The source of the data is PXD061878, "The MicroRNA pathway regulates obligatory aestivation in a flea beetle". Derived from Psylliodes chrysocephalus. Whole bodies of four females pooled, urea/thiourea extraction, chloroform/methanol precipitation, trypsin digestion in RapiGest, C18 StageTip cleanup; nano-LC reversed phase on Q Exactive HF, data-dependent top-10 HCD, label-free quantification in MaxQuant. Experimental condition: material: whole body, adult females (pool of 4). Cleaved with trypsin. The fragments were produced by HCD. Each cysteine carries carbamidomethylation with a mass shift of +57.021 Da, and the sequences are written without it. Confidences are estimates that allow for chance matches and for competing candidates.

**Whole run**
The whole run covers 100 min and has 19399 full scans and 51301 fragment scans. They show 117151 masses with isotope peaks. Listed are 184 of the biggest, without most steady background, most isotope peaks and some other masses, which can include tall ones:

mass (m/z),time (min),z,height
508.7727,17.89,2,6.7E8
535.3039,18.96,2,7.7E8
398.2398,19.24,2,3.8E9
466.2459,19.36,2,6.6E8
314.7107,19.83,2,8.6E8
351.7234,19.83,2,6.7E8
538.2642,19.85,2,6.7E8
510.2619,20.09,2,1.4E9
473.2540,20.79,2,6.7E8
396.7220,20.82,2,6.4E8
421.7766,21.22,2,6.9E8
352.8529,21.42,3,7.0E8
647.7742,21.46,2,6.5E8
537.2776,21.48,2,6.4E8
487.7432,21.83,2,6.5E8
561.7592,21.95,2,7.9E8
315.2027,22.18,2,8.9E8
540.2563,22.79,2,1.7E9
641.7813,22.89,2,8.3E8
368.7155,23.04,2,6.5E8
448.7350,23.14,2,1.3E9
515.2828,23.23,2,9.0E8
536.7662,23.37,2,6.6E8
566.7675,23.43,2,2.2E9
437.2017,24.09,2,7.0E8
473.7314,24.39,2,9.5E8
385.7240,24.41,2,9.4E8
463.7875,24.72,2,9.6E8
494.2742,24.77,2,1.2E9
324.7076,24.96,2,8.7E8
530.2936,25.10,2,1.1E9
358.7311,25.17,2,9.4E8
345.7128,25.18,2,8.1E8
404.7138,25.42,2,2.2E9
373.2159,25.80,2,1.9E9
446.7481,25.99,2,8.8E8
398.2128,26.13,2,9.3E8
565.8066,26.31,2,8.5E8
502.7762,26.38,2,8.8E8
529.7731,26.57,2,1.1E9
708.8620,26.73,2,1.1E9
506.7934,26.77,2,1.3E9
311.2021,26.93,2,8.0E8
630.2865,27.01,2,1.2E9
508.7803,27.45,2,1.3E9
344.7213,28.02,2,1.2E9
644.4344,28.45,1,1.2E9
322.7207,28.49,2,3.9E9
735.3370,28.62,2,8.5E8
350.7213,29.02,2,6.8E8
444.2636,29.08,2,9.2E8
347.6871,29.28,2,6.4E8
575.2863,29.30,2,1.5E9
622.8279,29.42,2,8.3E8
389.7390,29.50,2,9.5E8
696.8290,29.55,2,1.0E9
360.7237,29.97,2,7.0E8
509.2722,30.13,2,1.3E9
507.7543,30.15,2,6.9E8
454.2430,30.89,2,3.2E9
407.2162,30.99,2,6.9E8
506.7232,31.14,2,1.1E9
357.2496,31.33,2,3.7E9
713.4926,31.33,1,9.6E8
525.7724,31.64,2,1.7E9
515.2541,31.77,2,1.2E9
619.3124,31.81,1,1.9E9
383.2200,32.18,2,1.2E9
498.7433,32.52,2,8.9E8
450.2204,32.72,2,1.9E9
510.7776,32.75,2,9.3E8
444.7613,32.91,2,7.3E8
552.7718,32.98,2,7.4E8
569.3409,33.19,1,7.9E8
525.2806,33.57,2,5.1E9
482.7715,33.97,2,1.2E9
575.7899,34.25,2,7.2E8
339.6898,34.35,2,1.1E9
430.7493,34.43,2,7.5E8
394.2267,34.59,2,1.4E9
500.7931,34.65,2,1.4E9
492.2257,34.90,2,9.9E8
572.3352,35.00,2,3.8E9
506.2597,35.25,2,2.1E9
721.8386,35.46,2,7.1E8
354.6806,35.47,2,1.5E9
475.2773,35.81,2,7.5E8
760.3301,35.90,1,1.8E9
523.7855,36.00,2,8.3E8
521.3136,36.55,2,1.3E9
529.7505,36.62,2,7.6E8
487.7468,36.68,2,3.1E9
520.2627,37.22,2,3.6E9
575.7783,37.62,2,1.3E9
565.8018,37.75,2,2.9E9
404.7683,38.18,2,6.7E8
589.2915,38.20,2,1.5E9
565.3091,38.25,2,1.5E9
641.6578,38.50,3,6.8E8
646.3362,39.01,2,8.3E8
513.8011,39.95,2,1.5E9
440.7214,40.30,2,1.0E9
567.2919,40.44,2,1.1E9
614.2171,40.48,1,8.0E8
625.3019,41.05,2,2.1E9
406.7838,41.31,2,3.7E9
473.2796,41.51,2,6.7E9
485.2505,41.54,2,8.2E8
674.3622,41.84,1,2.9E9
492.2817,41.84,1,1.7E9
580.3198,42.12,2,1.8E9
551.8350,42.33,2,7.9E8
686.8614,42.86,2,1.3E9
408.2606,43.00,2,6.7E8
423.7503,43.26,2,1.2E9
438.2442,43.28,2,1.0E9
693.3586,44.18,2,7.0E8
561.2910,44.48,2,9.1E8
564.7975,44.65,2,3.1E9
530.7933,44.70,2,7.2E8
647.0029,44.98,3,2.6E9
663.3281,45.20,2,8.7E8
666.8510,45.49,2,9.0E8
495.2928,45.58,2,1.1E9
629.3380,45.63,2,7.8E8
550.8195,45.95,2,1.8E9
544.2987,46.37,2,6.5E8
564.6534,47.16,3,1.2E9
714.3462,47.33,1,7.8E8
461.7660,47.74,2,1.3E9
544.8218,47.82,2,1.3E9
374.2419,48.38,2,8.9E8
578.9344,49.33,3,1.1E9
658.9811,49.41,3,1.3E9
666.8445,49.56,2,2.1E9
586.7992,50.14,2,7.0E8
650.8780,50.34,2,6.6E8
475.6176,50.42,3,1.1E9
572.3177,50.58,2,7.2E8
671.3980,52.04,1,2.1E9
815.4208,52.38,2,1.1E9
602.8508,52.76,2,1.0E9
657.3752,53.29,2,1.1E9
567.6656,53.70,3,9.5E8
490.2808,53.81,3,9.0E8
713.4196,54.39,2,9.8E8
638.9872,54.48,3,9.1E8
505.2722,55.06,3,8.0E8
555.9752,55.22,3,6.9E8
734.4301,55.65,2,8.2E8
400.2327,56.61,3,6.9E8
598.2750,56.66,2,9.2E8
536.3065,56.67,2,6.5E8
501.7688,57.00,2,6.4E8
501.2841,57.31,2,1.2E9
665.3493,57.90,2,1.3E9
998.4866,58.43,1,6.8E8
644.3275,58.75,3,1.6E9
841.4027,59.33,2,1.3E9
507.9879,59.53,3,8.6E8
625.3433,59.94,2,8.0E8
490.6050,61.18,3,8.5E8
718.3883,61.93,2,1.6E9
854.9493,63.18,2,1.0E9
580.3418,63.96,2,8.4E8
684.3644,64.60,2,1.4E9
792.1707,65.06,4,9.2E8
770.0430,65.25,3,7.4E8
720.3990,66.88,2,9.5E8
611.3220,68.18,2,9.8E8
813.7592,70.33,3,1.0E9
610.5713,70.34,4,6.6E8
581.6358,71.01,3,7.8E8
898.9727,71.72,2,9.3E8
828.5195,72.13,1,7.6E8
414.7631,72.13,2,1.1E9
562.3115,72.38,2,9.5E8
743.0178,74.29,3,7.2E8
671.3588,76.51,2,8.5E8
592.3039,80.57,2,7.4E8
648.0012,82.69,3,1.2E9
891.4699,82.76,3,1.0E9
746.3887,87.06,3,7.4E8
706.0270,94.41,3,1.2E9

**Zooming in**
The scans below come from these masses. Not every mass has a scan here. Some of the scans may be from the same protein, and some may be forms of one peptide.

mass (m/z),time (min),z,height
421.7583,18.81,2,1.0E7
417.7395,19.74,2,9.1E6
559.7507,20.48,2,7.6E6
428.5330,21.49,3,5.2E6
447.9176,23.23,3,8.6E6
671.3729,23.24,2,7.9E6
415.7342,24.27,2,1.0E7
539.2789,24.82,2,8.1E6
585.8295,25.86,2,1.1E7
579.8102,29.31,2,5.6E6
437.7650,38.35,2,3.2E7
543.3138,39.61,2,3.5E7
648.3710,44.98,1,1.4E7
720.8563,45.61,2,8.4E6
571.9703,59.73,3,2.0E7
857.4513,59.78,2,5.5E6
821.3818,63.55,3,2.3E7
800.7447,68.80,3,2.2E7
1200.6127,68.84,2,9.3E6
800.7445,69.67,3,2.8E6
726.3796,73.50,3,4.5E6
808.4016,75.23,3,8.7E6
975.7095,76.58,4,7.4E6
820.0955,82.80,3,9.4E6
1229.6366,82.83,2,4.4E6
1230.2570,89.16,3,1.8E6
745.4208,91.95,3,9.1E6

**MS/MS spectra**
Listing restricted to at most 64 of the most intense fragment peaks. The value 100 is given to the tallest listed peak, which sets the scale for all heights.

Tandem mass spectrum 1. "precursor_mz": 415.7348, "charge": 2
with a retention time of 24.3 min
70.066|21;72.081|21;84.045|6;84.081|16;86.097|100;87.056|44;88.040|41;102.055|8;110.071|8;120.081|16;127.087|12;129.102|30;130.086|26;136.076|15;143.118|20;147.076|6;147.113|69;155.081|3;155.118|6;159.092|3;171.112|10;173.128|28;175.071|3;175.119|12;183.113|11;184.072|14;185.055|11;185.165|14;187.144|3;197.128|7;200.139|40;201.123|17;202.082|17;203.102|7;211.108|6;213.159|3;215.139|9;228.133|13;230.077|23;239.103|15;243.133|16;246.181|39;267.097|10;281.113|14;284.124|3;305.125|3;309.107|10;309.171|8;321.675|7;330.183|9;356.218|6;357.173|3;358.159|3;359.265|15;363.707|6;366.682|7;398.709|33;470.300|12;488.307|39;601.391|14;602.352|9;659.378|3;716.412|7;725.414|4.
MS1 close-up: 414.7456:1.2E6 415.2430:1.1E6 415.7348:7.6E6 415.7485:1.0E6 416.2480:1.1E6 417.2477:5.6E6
Annotated peaks: [(72.08, "imm. V"), (84.05, "imm. E-H2O"), (84.08, "imm. K-NH3"), (86.10, "imm. L/I"), (87.06, "a1"), (88.04, "imm. D"), (102.06, "imm. E"), (129.10, "y1-H2O"), (130.09, "y1-NH3"), (147.11, "y1"), (185.17, "internal IV-CO"), (202.08, "a2"), (213.16, "internal IV"), (215.14, "internal LE-CO"), (230.08, "b2"), (243.13, "internal LE"), (246.18, "y2"), (356.22, "internal LEI"), (358.16, "internal DLE"), (359.27, "y3"), (470.30, "y4-H2O"), (488.31, "y4"), (601.39, "y5"), (716.41, "y6")]
Sequences that fit: {"NDLEIVK": "99%"}
From: Uncharacterized protein (PSYICH_LOCUS14928, A0A9P0GMS7)

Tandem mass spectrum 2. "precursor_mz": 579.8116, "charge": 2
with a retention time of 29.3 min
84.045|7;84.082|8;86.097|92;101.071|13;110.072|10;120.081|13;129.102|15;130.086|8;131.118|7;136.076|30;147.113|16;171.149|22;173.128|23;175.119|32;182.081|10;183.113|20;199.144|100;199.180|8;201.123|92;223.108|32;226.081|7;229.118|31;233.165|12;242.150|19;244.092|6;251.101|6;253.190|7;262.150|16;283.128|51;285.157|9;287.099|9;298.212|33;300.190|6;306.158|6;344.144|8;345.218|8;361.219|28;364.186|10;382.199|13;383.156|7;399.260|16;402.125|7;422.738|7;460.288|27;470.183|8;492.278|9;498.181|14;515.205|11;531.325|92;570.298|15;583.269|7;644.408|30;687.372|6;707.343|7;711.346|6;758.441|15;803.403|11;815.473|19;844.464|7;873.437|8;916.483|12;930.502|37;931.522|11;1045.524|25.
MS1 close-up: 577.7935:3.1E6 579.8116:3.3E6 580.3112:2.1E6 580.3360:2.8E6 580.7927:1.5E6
Annotated peaks: [(86.10, "imm. L/I"), (171.15, "internal VV-CO"), (175.12, "y1"), (199.14, "internal VV"), (201.12, "a2"), (229.12, "b2"), (262.15, "y2"), (285.16, "internal GNI"), (287.10, "internal DGN"), (344.14, "b3"), (361.22, "y3"), (383.16, "b4-H2O"), (402.13, "internal DDGN"), (460.29, "y4"), (498.18, "b5-NH3"), (515.21, "b5"), (531.33, "y5"), (644.41, "y6"), (815.47, "y8"), (930.50, "y9"), (1045.52, "y10")]
Sequences that fit: {"LDDGNIAVVSR": "99%"}
From: Uncharacterized protein (PSYICH_LOCUS14928, A0A9P0GMS7)

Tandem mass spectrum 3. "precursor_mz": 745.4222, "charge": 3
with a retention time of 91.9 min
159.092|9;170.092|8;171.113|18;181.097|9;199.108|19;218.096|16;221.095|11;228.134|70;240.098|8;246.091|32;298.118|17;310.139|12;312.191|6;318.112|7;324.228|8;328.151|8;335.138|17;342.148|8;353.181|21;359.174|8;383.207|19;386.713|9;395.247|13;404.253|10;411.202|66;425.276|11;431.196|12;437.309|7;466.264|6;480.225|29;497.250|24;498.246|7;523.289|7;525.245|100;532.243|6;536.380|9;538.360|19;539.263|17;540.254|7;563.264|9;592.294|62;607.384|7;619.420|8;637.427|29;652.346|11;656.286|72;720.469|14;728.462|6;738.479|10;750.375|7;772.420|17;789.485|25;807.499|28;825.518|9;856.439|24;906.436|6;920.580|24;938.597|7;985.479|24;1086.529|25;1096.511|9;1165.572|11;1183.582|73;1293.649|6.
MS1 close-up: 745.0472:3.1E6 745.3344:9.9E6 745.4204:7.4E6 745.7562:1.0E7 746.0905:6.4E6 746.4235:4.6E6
Annotated peaks: [(171.11, "a2"), (181.10, "b2-H2O"), (199.11, "b2"), (310.14, "internal PTE-H2O"), (312.19, "b3"), (324.23, "internal PIL"), (328.15, "internal PTE"), (425.28, "b4"), (437.31, "internal PILL"), (532.24, "internal PTEGF"), (536.38, "internal PILLV"), (538.36, "b5"), (539.26, "y4"), (592.29, "y10²⁺"), (619.42, "b6-H2O"), (637.43, "b6"), (652.35, "y5"), (720.47, "b7-H2O"), (738.48, "b7"), (807.50, "b8-H2O"), (825.52, "b8"), (856.44, "y7"), (920.58, "b9-H2O"), (938.60, "b9"), (985.48, "y8"), (1086.53, "y9"), (1165.57, "y10-H2O"), (1183.58, "y10")]
Sequences that fit: {"TPILLVTSLIPTEGFINFMK": "99%"}
From: Uncharacterized protein (PSYICH_LOCUS14928, A0A9P0GMS7)

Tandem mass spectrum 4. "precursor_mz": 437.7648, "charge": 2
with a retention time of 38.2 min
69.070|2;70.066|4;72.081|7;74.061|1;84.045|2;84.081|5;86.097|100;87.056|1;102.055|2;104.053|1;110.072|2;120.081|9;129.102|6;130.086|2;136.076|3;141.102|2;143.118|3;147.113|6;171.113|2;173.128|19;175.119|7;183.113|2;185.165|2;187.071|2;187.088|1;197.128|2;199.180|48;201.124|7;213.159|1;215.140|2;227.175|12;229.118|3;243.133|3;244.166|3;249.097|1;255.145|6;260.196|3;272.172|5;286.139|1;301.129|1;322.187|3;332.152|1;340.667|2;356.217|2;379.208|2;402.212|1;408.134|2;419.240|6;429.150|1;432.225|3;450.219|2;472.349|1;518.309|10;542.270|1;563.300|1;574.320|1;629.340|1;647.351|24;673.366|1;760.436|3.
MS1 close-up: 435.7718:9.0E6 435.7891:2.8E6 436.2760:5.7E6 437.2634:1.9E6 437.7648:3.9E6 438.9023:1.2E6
Annotated peaks: [(70.07, "imm. P"), (72.08, "imm. V"), (84.05, "imm. E-H2O"), (86.10, "imm. L/I"), (102.06, "imm. E"), (120.08, "imm. F"), (175.12, "y1"), (199.18, "a2"), (201.12, "internal EV-CO"), (215.14, "internal IE-CO"), (227.18, "b2"), (229.12, "internal EV"), (243.13, "internal IE"), (255.15, "y2-NH3"), (272.17, "y2"), (356.22, "b3"), (402.21, "y3-NH3"), (419.24, "y3"), (518.31, "y4"), (629.34, "y5-H2O"), (647.35, "y5"), (760.44, "y6")]
Sequences that fit: {"IIEVFPR as its M+1 isotope": "99%"}
From: Uncharacterized protein (PSYICH_LOCUS14928, A0A9P0GMS7)

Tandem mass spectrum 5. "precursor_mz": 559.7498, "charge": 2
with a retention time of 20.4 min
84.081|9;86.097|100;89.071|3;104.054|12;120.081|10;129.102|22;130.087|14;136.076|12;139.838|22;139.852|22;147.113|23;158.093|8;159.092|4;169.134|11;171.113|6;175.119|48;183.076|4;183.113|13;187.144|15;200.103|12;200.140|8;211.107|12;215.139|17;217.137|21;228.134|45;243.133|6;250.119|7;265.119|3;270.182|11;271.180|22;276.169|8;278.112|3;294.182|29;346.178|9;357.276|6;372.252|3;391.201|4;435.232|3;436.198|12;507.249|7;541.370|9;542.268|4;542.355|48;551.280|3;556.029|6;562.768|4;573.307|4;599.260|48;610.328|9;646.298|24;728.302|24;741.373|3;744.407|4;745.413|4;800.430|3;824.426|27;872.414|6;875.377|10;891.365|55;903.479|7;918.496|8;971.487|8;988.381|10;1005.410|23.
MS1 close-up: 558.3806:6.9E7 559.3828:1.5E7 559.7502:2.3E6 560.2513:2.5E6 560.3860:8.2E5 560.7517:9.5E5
Annotated peaks: [(86.10, "imm. L/I"), (136.08, "imm. Y"), (158.09, "y1-NH3"), (175.12, "y1"), (200.14, "a2"), (211.11, "b2-NH3"), (228.13, "b2"), (250.12, "internal NY-CO"), (276.17, "y2"), (278.11, "internal NY"), (391.20, "b3"), (436.20, "y3"), (599.26, "y4"), (728.30, "y5"), (891.37, "y6"), (988.38, "y7-NH3"), (1005.41, "y7")]
Sequences that fit: {"INYEYCTR": "99%"}
From: Uncharacterized protein (PSYICH_LOCUS14928, A0A9P0GMS7)

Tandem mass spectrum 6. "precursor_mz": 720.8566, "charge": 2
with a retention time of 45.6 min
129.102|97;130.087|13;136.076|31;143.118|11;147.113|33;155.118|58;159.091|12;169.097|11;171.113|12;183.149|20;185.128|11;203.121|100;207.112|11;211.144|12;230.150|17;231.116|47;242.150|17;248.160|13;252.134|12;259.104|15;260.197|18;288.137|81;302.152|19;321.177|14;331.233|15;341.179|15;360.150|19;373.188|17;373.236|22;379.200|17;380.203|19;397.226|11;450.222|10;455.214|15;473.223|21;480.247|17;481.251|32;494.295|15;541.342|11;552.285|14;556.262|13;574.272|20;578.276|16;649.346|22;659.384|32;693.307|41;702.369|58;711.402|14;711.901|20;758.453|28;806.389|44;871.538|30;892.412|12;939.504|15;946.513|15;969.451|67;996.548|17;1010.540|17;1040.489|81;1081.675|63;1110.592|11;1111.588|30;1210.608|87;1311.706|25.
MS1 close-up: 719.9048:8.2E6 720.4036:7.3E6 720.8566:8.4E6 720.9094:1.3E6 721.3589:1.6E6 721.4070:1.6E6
Annotated peaks: [(129.10, "y1-H2O"), (130.09, "y1-NH3"), (136.08, "imm. Y"), (147.11, "y1"), (203.12, "a2"), (231.12, "b2"), (242.15, "internal GLA"), (288.14, "b3"), (302.15, "internal MGL"), (321.18, "y3"), (373.19, "internal MGLA"), (450.22, "y4"), (578.28, "y5"), (693.31, "y6"), (806.39, "y7"), (969.45, "y8"), (1040.49, "y9")]
Sequences that fit: {"VMGLAYLDQESSK": "99%"}
From: Uncharacterized protein (PSYICH_LOCUS14928, A0A9P0GMS7)

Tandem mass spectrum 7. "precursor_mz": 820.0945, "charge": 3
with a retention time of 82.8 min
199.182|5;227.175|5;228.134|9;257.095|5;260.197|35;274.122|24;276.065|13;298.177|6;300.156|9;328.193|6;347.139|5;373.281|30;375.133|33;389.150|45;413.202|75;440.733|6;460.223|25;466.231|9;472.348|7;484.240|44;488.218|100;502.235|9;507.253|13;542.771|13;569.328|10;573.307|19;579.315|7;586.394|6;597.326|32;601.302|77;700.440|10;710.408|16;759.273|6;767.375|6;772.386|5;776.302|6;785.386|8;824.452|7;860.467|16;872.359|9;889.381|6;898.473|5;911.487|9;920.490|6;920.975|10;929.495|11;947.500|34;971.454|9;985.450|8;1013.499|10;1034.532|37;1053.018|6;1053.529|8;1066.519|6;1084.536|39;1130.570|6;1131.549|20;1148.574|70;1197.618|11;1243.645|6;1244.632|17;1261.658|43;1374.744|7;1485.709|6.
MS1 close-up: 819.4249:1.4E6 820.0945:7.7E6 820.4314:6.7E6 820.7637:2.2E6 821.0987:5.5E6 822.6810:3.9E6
Annotated peaks: [(199.18, "internal IL-CO"), (227.18, "internal IL"), (228.13, "internal LN"), (260.20, "y2"), (274.12, "b2"), (276.07, "internal CD"), (298.18, "internal IPS"), (300.16, "internal LDA"), (373.28, "y3"), (375.13, "internal CDV"), (389.15, "b3"), (413.20, "internal PSLD"), (460.22, "a4"), (472.35, "y4"), (484.24, "internal PSLDA"), (488.22, "b4"), (573.31, "a5"), (586.39, "y5"), (597.33, "internal PSLDAI"), (601.30, "b5"), (700.44, "y6"), (767.38, "b7-H2O"), (785.39, "b7"), (860.47, "y7"), (898.47, "b8"), (920.49, "y17-H2O²⁺"), (920.98, "y17-NH3²⁺"), (929.50, "y17²⁺"), (947.50, "y8"), (1013.50, "b9"), (1034.53, "y9"), (1066.52, "b10-H2O"), (1084.54, "b10"), (1130.57, "y10-H2O"), (1131.55, "y10-NH3"), (1148.57, "y10"), (1197.62, "b11"), (1243.65, "y11-H2O"), (1244.63, "y11-NH3"), (1261.66, "y11"), (1374.74, "y12")]
Sequences that fit: {"ICDVIPSLDAILNSSCNNVILK": "99%"}
From: Uncharacterized protein (PSYICH_LOCUS14928, A0A9P0GMS7)

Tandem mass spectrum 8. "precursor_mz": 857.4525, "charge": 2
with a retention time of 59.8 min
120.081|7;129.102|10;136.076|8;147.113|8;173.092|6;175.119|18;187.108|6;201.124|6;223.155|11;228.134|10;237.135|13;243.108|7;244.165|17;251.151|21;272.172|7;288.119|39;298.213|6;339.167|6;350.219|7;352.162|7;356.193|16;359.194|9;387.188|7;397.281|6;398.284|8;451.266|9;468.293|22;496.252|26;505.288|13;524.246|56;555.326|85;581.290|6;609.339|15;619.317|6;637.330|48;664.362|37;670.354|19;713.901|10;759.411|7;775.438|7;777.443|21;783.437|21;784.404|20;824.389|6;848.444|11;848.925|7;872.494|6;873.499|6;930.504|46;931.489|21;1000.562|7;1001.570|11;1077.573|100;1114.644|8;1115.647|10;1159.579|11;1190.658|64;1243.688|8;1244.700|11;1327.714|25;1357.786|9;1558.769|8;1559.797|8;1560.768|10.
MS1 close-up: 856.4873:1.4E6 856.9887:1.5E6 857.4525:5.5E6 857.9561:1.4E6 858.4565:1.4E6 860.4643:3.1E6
Annotated peaks: [(120.08, "imm. F"), (173.09, "b2"), (175.12, "y1"), (223.16, "internal HL-CO"), (237.14, "internal VH"), (251.15, "internal HL"), (288.12, "b3"), (350.22, "internal VHL"), (352.16, "internal DVH"), (359.19, "a4"), (387.19, "b4"), (451.27, "y4-NH3"), (468.29, "y4"), (496.25, "a5"), (524.25, "b5"), (555.33, "y5"), (609.34, "a6"), (619.32, "b6-H2O"), (637.33, "b6"), (664.36, "y11²⁺"), (670.35, "y6"), (713.90, "y12²⁺"), (783.44, "y7"), (784.40, "b7"), (848.44, "p-H2O²⁺"), (930.50, "y8"), (1077.57, "y9"), (1159.58, "b10"), (1190.66, "y10"), (1327.71, "y11")]
Sequences that fit: {"TADVHLFFIDSPPVR": "99%"}
From: Uncharacterized protein (PSYICH_LOCUS14928, A0A9P0GMS7)

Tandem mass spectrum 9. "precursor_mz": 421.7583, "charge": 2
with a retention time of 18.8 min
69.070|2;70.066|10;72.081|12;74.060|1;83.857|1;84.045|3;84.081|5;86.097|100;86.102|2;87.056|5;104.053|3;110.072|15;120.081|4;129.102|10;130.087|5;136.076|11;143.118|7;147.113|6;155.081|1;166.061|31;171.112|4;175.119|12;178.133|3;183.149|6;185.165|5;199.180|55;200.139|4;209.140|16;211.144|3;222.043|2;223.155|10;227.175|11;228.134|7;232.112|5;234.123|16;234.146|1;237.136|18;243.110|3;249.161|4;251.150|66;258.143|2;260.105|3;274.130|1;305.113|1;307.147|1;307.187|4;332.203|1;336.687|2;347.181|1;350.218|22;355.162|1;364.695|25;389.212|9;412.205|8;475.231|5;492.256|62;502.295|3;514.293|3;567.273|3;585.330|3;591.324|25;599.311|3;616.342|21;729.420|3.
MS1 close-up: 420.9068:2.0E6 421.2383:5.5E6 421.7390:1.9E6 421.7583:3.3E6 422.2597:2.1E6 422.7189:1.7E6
Annotated peaks: [(84.05, "imm. Q-NH3"), (84.08, "imm. K-NH3"), (86.10, "imm. L/I"), (87.06, "imm. N"), (129.10, "y1-H2O"), (130.09, "y1-NH3"), (147.11, "y1"), (199.18, "a2"), (227.18, "b2"), (258.14, "y2-NH3"), (389.21, "y3"), (502.30, "y4"), (599.31, "y5-NH3"), (616.34, "y5"), (729.42, "y6")]
Sequences that fit: {"IININQK": "98%"}
From: Uncharacterized protein (PSYICH_LOCUS14928, A0A9P0GMS7)

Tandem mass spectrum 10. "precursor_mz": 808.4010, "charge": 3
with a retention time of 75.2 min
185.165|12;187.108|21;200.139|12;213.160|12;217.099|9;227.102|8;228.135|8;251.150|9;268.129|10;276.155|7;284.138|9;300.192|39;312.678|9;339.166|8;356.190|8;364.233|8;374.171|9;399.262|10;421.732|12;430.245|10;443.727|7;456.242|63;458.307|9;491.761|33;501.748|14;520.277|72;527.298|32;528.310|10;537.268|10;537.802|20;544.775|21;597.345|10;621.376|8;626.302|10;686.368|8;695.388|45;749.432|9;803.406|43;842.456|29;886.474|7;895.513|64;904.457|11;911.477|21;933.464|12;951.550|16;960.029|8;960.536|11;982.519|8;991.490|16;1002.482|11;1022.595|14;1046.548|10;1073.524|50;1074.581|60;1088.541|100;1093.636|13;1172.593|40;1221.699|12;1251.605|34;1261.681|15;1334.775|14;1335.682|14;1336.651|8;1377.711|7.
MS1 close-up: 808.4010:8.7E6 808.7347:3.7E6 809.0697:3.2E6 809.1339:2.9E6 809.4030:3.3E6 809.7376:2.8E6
Annotated peaks: [(251.15, "b2"), (276.16, "y2"), (284.14, "internal PW"), (312.68, "b5²⁺"), (364.23, "b3"), (374.17, "internal PFE"), (421.73, "b7²⁺"), (443.73, "y7-H2O²⁺"), (501.75, "b8²⁺"), (520.28, "y4"), (527.30, "b4"), (537.27, "b9²⁺"), (544.78, "y9²⁺"), (626.30, "y10²⁺"), (695.39, "b6"), (803.41, "y6"), (842.46, "b7"), (904.46, "y7"), (991.49, "y8"), (1002.48, "b8"), (1073.52, "b9"), (1088.54, "y9"), (1172.59, "b10"), (1251.61, "y10")]
Sequences that fit: {"HLLYPAFCAVYPSTPWPFEK": "99%"}
From: Uncharacterized protein (PSYICH_LOCUS14928, A0A9P0GMS7)

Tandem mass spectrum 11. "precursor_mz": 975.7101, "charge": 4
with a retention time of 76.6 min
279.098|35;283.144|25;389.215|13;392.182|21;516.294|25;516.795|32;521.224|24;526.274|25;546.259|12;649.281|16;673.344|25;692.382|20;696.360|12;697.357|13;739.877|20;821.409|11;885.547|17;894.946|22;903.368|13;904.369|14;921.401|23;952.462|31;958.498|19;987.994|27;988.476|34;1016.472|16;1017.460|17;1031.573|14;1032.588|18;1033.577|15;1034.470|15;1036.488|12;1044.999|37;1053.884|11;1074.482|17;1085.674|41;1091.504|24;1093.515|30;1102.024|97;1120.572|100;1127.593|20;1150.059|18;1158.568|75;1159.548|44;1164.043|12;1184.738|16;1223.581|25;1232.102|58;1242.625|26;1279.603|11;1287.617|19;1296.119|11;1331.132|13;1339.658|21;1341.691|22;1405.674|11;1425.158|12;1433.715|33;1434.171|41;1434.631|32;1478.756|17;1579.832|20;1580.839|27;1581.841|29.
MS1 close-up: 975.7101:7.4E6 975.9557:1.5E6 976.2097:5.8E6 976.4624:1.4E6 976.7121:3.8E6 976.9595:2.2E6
Annotated peaks: [(279.10, "b2"), (389.22, "y3"), (392.18, "b3"), (521.22, "b4"), (526.27, "y4"), (649.28, "b5"), (673.34, "y5"), (739.88, "y12²⁺"), (821.41, "y13²⁺"), (894.95, "y14²⁺"), (904.37, "b8-NH3"), (921.40, "b8"), (952.46, "y15²⁺"), (987.99, "y16²⁺"), (1016.47, "b9-H2O"), (1017.46, "b9-NH3"), (1034.47, "b9"), (1036.49, "y17-NH3²⁺"), (1045.00, "y17²⁺"), (1074.48, "b10-NH3"), (1091.50, "b10"), (1093.52, "y18-NH3²⁺"), (1102.02, "y18²⁺"), (1127.59, "y9"), (1150.06, "y19-NH3²⁺"), (1158.57, "y19²⁺"), (1223.58, "y20-NH3²⁺"), (1232.10, "y20²⁺"), (1242.63, "y10"), (1287.62, "y21-NH3²⁺"), (1296.12, "y21²⁺"), (1331.13, "y22-NH3²⁺"), (1339.66, "y22²⁺"), (1341.69, "y11"), (1425.16, "y24-NH3²⁺"), (1434.63, "b25-H2O²⁺"), (1478.76, "y12")]
Sequences that fit: {"YDLEQGNTIGMSQFLNNADFYHVDLQNVFHQNK": "99%"}
From: Uncharacterized protein (PSYICH_LOCUS14928, A0A9P0GMS7)

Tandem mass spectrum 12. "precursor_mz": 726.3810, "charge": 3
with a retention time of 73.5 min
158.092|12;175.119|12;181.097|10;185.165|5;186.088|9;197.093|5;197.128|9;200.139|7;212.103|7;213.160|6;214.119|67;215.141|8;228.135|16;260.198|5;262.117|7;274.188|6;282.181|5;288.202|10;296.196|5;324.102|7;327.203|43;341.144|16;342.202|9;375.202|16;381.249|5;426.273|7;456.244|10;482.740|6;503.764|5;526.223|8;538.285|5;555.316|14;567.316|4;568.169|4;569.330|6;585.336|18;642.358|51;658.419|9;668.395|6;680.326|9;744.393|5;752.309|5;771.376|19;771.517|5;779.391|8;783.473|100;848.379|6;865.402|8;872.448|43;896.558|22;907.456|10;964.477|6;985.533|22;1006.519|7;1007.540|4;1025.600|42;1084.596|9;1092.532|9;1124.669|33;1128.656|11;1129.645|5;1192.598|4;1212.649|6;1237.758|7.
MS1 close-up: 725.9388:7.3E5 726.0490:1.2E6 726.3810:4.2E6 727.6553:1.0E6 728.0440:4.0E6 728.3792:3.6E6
Annotated peaks: [(158.09, "a2"), (175.12, "y1"), (186.09, "b2"), (288.20, "y2"), (327.20, "internal VQV"), (341.14, "internal PNE"), (342.20, "internal ELV"), (526.22, "b5"), (567.32, "internal PELVQ"), (585.34, "y5"), (642.36, "y6"), (680.33, "internal PNEPEL"), (848.38, "b8-NH3"), (865.40, "b8"), (872.45, "y8"), (964.48, "b9"), (985.53, "y9"), (1084.60, "y10"), (1092.53, "b10"), (1212.65, "y11")]
Sequences that fit: {"NAPNEPELVQVLTEGPAEIR as its M+1 isotope": "99%"}
From: Uncharacterized protein (PSYICH_LOCUS14928, A0A9P0GMS7)

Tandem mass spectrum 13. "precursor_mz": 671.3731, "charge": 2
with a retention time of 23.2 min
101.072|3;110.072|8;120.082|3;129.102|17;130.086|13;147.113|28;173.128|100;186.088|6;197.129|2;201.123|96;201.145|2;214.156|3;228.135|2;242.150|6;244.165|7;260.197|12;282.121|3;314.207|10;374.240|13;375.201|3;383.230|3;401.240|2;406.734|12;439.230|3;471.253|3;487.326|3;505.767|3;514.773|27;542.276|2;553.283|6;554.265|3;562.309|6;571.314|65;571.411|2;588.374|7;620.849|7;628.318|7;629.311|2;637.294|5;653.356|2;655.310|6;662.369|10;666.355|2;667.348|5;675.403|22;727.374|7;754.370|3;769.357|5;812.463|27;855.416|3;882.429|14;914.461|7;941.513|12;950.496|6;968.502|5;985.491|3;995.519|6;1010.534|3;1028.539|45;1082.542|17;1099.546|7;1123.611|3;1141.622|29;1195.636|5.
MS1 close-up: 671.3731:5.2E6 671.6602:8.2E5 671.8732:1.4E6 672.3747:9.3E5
Annotated peaks: [(110.07, "imm. H"), (129.10, "y1-H2O"), (130.09, "y1-NH3"), (147.11, "y1"), (173.13, "a2"), (201.12, "b2"), (228.14, "internal IN"), (260.20, "y2"), (314.21, "b3"), (374.24, "y3"), (383.23, "b4-H2O"), (401.24, "b4"), (406.73, "y7²⁺"), (439.23, "internal HSTI"), (471.25, "y8²⁺"), (487.33, "y4"), (505.77, "y9-H2O²⁺"), (514.77, "y9²⁺"), (562.31, "y10-H2O²⁺"), (571.31, "y10²⁺"), (588.37, "y5"), (620.85, "y11²⁺"), (662.37, "p-H2O²⁺"), (667.35, "b6"), (675.40, "y6"), (754.37, "b7"), (812.46, "y7"), (855.42, "b8"), (941.51, "y8"), (950.50, "b9-H2O"), (968.50, "b9"), (1010.53, "y9-H2O"), (1028.54, "y9"), (1082.54, "b10"), (1123.61, "y10-H2O"), (1141.62, "y10"), (1195.64, "b11")]
Sequences that fit: {"TVISEHSTINIK": "99%"}
From: Uncharacterized protein (PSYICH_LOCUS14928, A0A9P0GMS7)

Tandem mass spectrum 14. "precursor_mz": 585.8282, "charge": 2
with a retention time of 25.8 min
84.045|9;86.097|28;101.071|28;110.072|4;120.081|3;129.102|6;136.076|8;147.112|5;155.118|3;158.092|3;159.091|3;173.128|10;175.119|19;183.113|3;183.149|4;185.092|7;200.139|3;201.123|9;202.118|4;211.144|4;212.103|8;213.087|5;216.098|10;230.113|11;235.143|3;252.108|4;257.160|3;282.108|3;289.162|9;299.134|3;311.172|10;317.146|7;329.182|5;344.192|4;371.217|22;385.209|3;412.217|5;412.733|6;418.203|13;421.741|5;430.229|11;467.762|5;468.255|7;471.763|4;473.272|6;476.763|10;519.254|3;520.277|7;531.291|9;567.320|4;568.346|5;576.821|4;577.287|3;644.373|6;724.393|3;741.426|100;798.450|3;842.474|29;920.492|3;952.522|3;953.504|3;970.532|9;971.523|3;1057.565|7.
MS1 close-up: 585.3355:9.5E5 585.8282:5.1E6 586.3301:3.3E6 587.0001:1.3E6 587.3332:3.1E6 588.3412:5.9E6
Annotated peaks: [(84.05, "imm. E-H2O"), (86.10, "imm. L/I"), (101.07, "imm. Q"), (158.09, "y1-NH3"), (173.13, "a2"), (175.12, "y1"), (183.11, "b2-H2O"), (183.15, "internal PL-CO"), (201.12, "b2"), (202.12, "internal QT-CO"), (211.14, "internal PL"), (212.10, "internal QT-H2O"), (216.10, "internal SQ"), (230.11, "internal QT"), (289.16, "y2"), (299.13, "internal SQT-H2O"), (311.17, "b3-H2O"), (317.15, "internal SQT"), (329.18, "b3"), (371.22, "y6²⁺"), (412.22, "b4-H2O"), (412.73, "y7-H2O²⁺"), (418.20, "y3"), (421.74, "y7²⁺"), (430.23, "b4"), (476.76, "y8-H2O²⁺"), (520.28, "y9-H2O²⁺"), (531.29, "y4"), (576.82, "p-H2O²⁺"), (644.37, "y5"), (724.39, "y6-NH3"), (741.43, "y6"), (842.47, "y7"), (952.52, "y8-H2O"), (953.50, "y8-NH3"), (970.53, "y8"), (1057.57, "y9")]
Sequences that fit: {"LSQTPLIENR": "99%"}
From: Uncharacterized protein (PSYICH_LOCUS14928, A0A9P0GMS7)

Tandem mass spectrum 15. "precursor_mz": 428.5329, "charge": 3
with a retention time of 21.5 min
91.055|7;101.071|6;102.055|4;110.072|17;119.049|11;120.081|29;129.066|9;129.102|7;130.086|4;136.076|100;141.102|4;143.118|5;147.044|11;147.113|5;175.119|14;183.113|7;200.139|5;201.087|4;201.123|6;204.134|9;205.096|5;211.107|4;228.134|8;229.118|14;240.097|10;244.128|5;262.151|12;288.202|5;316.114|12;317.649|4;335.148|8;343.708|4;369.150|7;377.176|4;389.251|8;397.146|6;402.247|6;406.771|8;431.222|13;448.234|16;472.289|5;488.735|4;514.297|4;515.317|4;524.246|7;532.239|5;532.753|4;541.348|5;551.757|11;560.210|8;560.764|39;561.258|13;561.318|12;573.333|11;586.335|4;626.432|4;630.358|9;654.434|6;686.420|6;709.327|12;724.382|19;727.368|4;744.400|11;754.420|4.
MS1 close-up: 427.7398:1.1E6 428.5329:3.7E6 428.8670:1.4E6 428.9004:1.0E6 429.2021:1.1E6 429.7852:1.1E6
Annotated peaks: [(110.07, "imm. H"), (136.08, "imm. Y"), (175.12, "y1"), (335.15, "y2"), (397.15, "internal GSDH"), (431.22, "y6²⁺"), (448.23, "y3"), (488.74, "y7²⁺"), (551.76, "y9-H2O²⁺"), (560.21, "b5"), (560.76, "y9²⁺"), (561.32, "y4"), (724.38, "y5")]
Sequences that fit: {"YGSDHYIICR": "99%"}
From: Uncharacterized protein (PSYICH_LOCUS14928, A0A9P0GMS7)

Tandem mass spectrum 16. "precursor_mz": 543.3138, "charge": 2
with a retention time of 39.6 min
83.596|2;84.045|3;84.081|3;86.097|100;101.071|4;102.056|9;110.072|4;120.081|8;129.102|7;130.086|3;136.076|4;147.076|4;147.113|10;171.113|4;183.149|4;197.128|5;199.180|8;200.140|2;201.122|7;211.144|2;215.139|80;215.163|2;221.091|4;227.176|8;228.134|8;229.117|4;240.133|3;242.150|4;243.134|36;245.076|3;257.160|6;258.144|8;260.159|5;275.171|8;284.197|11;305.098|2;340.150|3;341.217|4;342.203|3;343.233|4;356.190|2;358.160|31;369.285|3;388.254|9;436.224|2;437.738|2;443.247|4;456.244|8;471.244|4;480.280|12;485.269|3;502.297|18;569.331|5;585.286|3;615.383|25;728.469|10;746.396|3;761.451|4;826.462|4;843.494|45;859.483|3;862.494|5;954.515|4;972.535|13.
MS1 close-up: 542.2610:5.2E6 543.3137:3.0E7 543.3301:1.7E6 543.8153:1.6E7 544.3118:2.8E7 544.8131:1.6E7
Annotated peaks: [(84.05, "imm. E-H2O"), (84.08, "imm. K-NH3"), (86.10, "imm. L/I"), (101.07, "imm. Q"), (102.06, "imm. E"), (129.10, "y1-H2O"), (130.09, "y1-NH3"), (147.11, "y1"), (199.18, "internal II-CO"), (200.14, "internal IN-CO"), (201.12, "internal DI-CO"), (215.14, "a2"), (227.18, "internal II"), (228.13, "internal IN"), (229.12, "internal DI"), (242.15, "internal LQ"), (243.13, "b2"), (245.08, "internal ED"), (257.16, "y2-H2O"), (258.14, "y2-NH3"), (275.17, "y2"), (340.15, "b3-H2O"), (341.22, "internal IIN"), (342.20, "internal DII"), (356.19, "internal NLQ"), (358.16, "b3"), (388.25, "y3"), (443.25, "a4"), (456.24, "internal DIIN"), (471.24, "b4"), (485.27, "y4-NH3"), (502.30, "y4"), (615.38, "y5"), (728.47, "y6"), (826.46, "y7-NH3"), (843.49, "y7"), (954.52, "y8-H2O"), (972.54, "y8")]
Sequences that fit: {"LEDIINLQK": "99%"}
From: Uncharacterized protein (PSYICH_LOCUS14928, A0A9P0GMS7)

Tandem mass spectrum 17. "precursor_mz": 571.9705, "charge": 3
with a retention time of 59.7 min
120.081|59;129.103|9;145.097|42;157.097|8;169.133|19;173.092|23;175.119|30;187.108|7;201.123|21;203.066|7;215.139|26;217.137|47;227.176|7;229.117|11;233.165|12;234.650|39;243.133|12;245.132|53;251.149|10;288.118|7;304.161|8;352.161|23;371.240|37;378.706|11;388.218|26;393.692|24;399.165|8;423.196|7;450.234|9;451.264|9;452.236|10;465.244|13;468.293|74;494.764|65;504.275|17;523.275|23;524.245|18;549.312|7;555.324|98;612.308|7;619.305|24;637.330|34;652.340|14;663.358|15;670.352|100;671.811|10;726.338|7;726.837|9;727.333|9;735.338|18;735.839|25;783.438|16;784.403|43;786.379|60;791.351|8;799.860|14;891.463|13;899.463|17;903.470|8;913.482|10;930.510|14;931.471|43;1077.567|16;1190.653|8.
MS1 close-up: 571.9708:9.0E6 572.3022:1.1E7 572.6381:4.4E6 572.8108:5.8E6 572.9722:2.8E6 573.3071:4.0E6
Same neutral mass as scan 8, in a different charge state and at about the same time. Recurring here: that scan's y1, y4, y5, y6, y7, y8, y9 and y10.
Annotated peaks: [(120.08, "imm. F"), (145.10, "a2"), (173.09, "b2"), (175.12, "y1"), (201.12, "internal ID-CO"), (203.07, "internal DS"), (229.12, "internal ID"), (234.65, "y4²⁺"), (251.15, "internal HL"), (288.12, "b3"), (352.16, "internal DVH"), (371.24, "y3"), (423.20, "internal ADVH"), (451.26, "y4-NH3"), (465.24, "internal DVHL"), (468.29, "y4"), (524.25, "b5"), (555.32, "y5"), (637.33, "b6"), (652.34, "y6-H2O"), (670.35, "y6"), (783.44, "y7"), (784.40, "b7"), (903.47, "a8"), (913.48, "y8-NH3"), (930.51, "y8"), (931.47, "b8"), (1077.57, "y9"), (1190.65, "y10")]
Sequences that fit: {"TADVHLFFIDSPPVR": "99%"}
From: Uncharacterized protein (PSYICH_LOCUS14928, A0A9P0GMS7)

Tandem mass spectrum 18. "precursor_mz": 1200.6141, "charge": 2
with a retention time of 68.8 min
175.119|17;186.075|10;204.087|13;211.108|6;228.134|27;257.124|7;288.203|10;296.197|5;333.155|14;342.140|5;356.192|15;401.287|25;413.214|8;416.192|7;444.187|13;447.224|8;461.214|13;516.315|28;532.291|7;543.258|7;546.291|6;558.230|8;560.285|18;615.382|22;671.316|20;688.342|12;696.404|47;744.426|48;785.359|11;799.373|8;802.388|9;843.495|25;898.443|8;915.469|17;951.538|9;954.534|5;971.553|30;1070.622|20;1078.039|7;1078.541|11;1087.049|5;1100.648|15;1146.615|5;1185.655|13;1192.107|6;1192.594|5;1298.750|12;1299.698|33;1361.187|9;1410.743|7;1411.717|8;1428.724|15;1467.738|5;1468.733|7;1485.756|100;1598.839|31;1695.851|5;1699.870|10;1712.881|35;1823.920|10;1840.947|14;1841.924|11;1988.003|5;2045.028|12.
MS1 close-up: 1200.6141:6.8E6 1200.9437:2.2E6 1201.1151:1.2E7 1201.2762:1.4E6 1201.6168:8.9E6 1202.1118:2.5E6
Annotated peaks: [(175.12, "y1"), (211.11, "b2-NH3"), (228.13, "b2"), (257.12, "internal QQ"), (288.20, "y2"), (333.16, "internal QGF"), (356.19, "b3"), (401.29, "y3"), (413.21, "b4"), (461.21, "internal QQGF"), (516.32, "y4"), (532.29, "a5"), (543.26, "b5-NH3"), (560.29, "b5"), (615.38, "y5"), (671.32, "b6-NH3"), (688.34, "b6"), (744.43, "y6"), (785.36, "b7-NH3"), (802.39, "b7"), (843.50, "y7"), (898.44, "b8-NH3"), (915.47, "b8"), (954.53, "y8-NH3"), (971.55, "y8"), (1070.62, "y9"), (1078.04, "y19-H2O²⁺"), (1078.54, "y19-NH3²⁺"), (1087.05, "y19²⁺"), (1185.66, "y10"), (1192.11, "p-NH3²⁺"), (1299.70, "y11"), (1411.72, "y12-NH3"), (1428.72, "y12"), (1467.74, "y13-H2O"), (1468.73, "y13-NH3"), (1485.76, "y13"), (1598.84, "y14"), (1695.85, "y15-NH3"), (1712.88, "y15"), (1823.92, "y16-NH3"), (1840.95, "y16"), (1988.00, "y17"), (2045.03, "y18")]
Sequences that fit: {"VQQGFQNLGENDVQVEVDLLR": "99%"}
From: Uncharacterized protein (PSYICH_LOCUS14928, A0A9P0GMS7)

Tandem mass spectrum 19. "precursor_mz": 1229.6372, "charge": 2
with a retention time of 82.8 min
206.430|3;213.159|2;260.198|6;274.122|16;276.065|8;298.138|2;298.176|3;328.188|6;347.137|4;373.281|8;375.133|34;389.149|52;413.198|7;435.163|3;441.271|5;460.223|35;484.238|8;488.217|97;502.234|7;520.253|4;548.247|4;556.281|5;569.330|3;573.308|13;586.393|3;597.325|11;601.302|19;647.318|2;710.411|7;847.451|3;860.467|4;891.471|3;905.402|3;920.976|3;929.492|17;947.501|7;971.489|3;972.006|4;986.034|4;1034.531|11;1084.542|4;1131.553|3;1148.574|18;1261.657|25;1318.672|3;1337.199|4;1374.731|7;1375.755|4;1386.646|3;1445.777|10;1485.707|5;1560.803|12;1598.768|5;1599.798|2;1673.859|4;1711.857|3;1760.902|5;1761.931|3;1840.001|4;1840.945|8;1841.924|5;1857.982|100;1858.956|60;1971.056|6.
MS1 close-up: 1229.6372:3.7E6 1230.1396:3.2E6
Same neutral mass as scan 7, at another charge and at about the same time. Recurring here: that scan's y5, y7, y8, y9, y10, y11, y12 and y17²⁺.
Annotated peaks: [(213.16, "internal VI"), (260.20, "y2"), (274.12, "b2"), (276.07, "internal CD"), (298.18, "internal IPS"), (328.19, "internal DVI"), (373.28, "y3"), (375.13, "internal CDV"), (389.15, "b3"), (460.22, "a4"), (484.24, "internal PSLDA"), (488.22, "b4"), (573.31, "a5"), (586.39, "y5"), (597.33, "internal PSLDAI"), (601.30, "b5"), (860.47, "y7"), (920.98, "y17-NH3²⁺"), (929.49, "y17²⁺"), (947.50, "y8"), (986.03, "y18²⁺"), (1034.53, "y9"), (1084.54, "b10"), (1131.55, "y10-NH3"), (1148.57, "y10"), (1261.66, "y11"), (1374.73, "y12"), (1445.78, "y13"), (1560.80, "y14"), (1840.95, "y17-NH3"), (1857.98, "y17"), (1971.06, "y18")]
Sequences that fit: {"ICDVIPSLDAILNSSCNNVILK": "99%"}
From: Uncharacterized protein (PSYICH_LOCUS14928, A0A9P0GMS7)

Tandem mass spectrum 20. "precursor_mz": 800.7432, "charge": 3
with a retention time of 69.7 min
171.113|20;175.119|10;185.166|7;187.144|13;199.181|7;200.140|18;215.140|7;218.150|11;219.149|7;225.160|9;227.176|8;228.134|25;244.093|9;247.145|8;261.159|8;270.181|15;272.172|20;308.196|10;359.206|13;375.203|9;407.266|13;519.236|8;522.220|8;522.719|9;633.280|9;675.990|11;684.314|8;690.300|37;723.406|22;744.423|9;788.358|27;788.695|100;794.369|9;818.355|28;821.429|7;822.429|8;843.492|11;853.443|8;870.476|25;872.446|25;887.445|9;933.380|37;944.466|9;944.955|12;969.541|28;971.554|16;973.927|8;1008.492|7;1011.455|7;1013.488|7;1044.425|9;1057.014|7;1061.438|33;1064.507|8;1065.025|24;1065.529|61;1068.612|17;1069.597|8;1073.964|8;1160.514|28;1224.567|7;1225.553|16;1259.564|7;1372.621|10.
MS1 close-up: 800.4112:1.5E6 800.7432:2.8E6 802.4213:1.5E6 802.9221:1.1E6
The same neutral mass as scan 18, at another charge. The peaks in common include that scan's b2, y1, y6, y7 and y8.
Annotated peaks: [(175.12, "y1"), (200.14, "a2"), (228.13, "b2"), (308.20, "y5²⁺"), (744.42, "y6"), (843.49, "y7"), (971.55, "y8")]
Sequences that fit: {"VQQGFQNLGENDVQVEVDLLR": "90%"}
From: Uncharacterized protein (PSYICH_LOCUS14928, A0A9P0GMS7)
Probably co-isolated: GLVPPLVTTNFVVQDQGNCSPR, charge 3, m/z 800.08; its peaks: b2 171.11, b3 270.18, y2 272.17, y3 359.21, y4 519.24, y5 633.28, y6 690.30, y7 818.36, y8 933.38, y9 1061.44, y10 1160.51

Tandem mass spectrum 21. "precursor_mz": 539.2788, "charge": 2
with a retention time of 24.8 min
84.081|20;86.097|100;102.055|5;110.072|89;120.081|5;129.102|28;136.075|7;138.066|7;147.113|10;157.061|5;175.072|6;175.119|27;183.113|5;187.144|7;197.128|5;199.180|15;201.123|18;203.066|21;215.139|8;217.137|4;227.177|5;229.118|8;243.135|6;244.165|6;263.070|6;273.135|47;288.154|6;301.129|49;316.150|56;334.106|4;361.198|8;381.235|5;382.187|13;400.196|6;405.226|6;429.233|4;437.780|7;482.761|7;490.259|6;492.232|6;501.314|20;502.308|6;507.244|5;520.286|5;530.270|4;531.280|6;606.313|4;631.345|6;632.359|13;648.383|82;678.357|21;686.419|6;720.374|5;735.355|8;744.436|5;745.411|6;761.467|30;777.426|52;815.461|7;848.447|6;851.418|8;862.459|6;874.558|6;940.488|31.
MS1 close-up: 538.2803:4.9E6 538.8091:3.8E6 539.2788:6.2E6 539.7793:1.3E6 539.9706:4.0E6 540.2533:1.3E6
Annotated peaks: [(86.10, "imm. L/I"), (110.07, "imm. H"), (120.08, "imm. F"), (136.08, "imm. Y"), (175.12, "y1"), (273.14, "a2"), (301.13, "b2"), (382.19, "b3-H2O"), (400.20, "b3"), (530.27, "p-H2O²⁺"), (678.36, "y5"), (777.43, "y6"), (940.49, "y7")]
Sequences that fit: {"HYVFLQDR": "99%"}
From: Uncharacterized protein (PSYICH_LOCUS14928, A0A9P0GMS7)
Probably co-isolated: SDLIFTRPK, charge 2, m/z 538.81; its peaks: y1 147.11, b2 203.07, y2 244.17, b3 316.15, b4 429.23, y4 501.31, y5 648.38, y6 761.47

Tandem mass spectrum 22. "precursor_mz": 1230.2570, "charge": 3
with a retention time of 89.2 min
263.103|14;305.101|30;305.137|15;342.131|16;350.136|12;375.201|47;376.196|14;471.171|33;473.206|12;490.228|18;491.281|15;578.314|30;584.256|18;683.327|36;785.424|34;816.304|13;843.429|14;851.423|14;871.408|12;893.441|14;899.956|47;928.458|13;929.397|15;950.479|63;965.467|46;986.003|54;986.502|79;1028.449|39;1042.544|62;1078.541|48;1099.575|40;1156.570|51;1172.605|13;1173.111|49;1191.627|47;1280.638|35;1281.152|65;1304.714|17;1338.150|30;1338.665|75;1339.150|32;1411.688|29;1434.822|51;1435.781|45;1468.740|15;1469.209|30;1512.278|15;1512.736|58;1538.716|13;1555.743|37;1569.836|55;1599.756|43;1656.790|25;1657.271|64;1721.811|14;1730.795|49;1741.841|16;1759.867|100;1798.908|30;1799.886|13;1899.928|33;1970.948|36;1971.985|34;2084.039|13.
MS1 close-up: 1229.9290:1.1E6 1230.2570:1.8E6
Annotated peaks: [(263.10, "internal FD"), (375.20, "b3"), (473.21, "b4-NH3"), (490.23, "b4"), (491.28, "y5"), (578.31, "y6"), (785.42, "y15²⁺"), (851.42, "y8"), (899.96, "y18²⁺"), (950.48, "y19²⁺"), (965.47, "y9"), (986.00, "y20²⁺"), (986.50, "y20²⁺ M+1"), (1042.54, "y21²⁺"), (1078.54, "y10"), (1172.61, "y23²⁺"), (1173.11, "y23²⁺ M+1"), (1191.63, "y11"), (1280.64, "y25²⁺"), (1304.71, "y12"), (1338.15, "y26²⁺"), (1411.69, "y27²⁺"), (1468.74, "y28²⁺"), (1555.74, "y30²⁺"), (1569.84, "y15"), (1656.79, "y32²⁺"), (1721.81, "y33-NH3²⁺"), (1798.91, "y18"), (1899.93, "y19"), (2084.04, "y21")]
Sequences that fit: {"NIFDSSSNFDTDFLLATGGN[+0.9840]GAHLLLNCLSGSSLK as its M+2 isotope": "90%"}
From: Uncharacterized protein (PSYICH_LOCUS14928, A0A9P0GMS7)

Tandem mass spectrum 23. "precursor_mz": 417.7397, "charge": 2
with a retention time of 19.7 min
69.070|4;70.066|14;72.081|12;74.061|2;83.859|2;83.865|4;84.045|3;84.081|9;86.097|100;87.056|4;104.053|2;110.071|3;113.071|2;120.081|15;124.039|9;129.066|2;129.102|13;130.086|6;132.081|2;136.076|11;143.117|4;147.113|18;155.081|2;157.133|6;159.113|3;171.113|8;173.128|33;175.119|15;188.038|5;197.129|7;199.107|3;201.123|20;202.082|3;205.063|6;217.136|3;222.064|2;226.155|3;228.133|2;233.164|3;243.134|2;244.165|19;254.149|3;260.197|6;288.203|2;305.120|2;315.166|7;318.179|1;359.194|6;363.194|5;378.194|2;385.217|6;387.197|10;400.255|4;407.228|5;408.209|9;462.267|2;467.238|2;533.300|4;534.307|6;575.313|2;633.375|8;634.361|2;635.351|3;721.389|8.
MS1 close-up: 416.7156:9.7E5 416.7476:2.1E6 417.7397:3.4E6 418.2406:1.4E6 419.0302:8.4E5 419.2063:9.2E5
Annotated peaks: [(70.07, "imm. P"), (84.08, "imm. K-NH3"), (86.10, "imm. L/I"), (87.06, "imm. N"), (129.10, "y1-H2O"), (130.09, "y1-NH3"), (136.08, "imm. Y"), (147.11, "y1"), (173.13, "a2"), (201.12, "b2"), (202.08, "internal SN"), (226.16, "y2-H2O"), (228.13, "internal NI"), (244.17, "y2"), (315.17, "b3"), (407.23, "y3"), (634.36, "y5"), (721.39, "y6")]
Sequences that fit: {"ISNIYPK": "85%"}
From: Uncharacterized protein (PSYICH_LOCUS14928, A0A9P0GMS7)

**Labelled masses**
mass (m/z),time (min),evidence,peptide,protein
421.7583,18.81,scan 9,IININQK,Uncharacterized protein (A0A9P0GMS7)
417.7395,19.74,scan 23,ISNIYPK,Uncharacterized protein (A0A9P0GMS7)
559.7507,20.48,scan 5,INYEYCTR,Uncharacterized protein (A0A9P0GMS7)
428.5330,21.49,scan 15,YGSDHYIICR,Uncharacterized protein (A0A9P0GMS7)
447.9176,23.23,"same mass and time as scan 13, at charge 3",TVISEHSTINIK,Uncharacterized protein (A0A9P0GMS7)
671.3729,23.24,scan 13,TVISEHSTINIK,Uncharacterized protein (A0A9P0GMS7)
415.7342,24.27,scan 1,NDLEIVK,Uncharacterized protein (A0A9P0GMS7)
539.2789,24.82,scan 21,HYVFLQDR,Uncharacterized protein (A0A9P0GMS7)
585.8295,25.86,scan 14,LSQTPLIENR,Uncharacterized protein (A0A9P0GMS7)
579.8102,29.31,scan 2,LDDGNIAVVSR,Uncharacterized protein (A0A9P0GMS7)
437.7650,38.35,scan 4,IIEVFPR as its M+1 isotope,Uncharacterized protein (A0A9P0GMS7)
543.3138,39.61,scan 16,LEDIINLQK,Uncharacterized protein (A0A9P0GMS7)
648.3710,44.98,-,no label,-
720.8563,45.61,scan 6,VMGLAYLDQESSK,Uncharacterized protein (A0A9P0GMS7)
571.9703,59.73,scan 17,TADVHLFFIDSPPVR,Uncharacterized protein (A0A9P0GMS7)
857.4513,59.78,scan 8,TADVHLFFIDSPPVR,Uncharacterized protein (A0A9P0GMS7)
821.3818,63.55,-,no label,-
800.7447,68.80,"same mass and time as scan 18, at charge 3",VQQGFQNLGENDVQVEVDLLR,Uncharacterized protein (A0A9P0GMS7)
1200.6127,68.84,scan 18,VQQGFQNLGENDVQVEVDLLR,Uncharacterized protein (A0A9P0GMS7)
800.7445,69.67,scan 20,VQQGFQNLGENDVQVEVDLLR,Uncharacterized protein (A0A9P0GMS7)
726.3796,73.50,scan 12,NAPNEPELVQVLTEGPAEIR as its M+1 isotope,Uncharacterized protein (A0A9P0GMS7)
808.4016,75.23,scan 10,HLLYPAFCAVYPSTPWPFEK,Uncharacterized protein (A0A9P0GMS7)
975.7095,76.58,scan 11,YDLEQGNTIGMSQFLNNADFYHVDLQNVFHQNK,Uncharacterized protein (A0A9P0GMS7)
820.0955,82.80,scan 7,ICDVIPSLDAILNSSCNNVILK,Uncharacterized protein (A0A9P0GMS7)
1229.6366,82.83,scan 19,ICDVIPSLDAILNSSCNNVILK,Uncharacterized protein (A0A9P0GMS7)
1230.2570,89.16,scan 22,NIFDSSSNFDTDFLLATGGN[+0.9840]GAHLLLNCLSGSSLK as its M+2 isotope,Uncharacterized protein (A0A9P0GMS7)
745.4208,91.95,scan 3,TPILLVTSLIPTEGFINFMK,Uncharacterized protein (A0A9P0GMS7)

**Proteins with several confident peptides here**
- Scans 1, 2, 3, 4, 5, 6, 7, 8, 9, 10, 11, 12, 13, 14, 15, 16, 17, 18, 19, 20, 21, 22 and 23: 20 peptides of Uncharacterized protein (PSYICH_LOCUS14928, A0A9P0GMS7). These scans cover residues 806-812, 1058-1065, 1147-1158, 1210-1220, 1223-1232, 1241-1247, 1275-1294, 1354-1363, 1402-1414, 1500-1542, 1560-1592, 1816-1837, 1863-1891, 1914-1933, 1942-1948, 1974-2009 and 2015-2021 of its 2132 residues.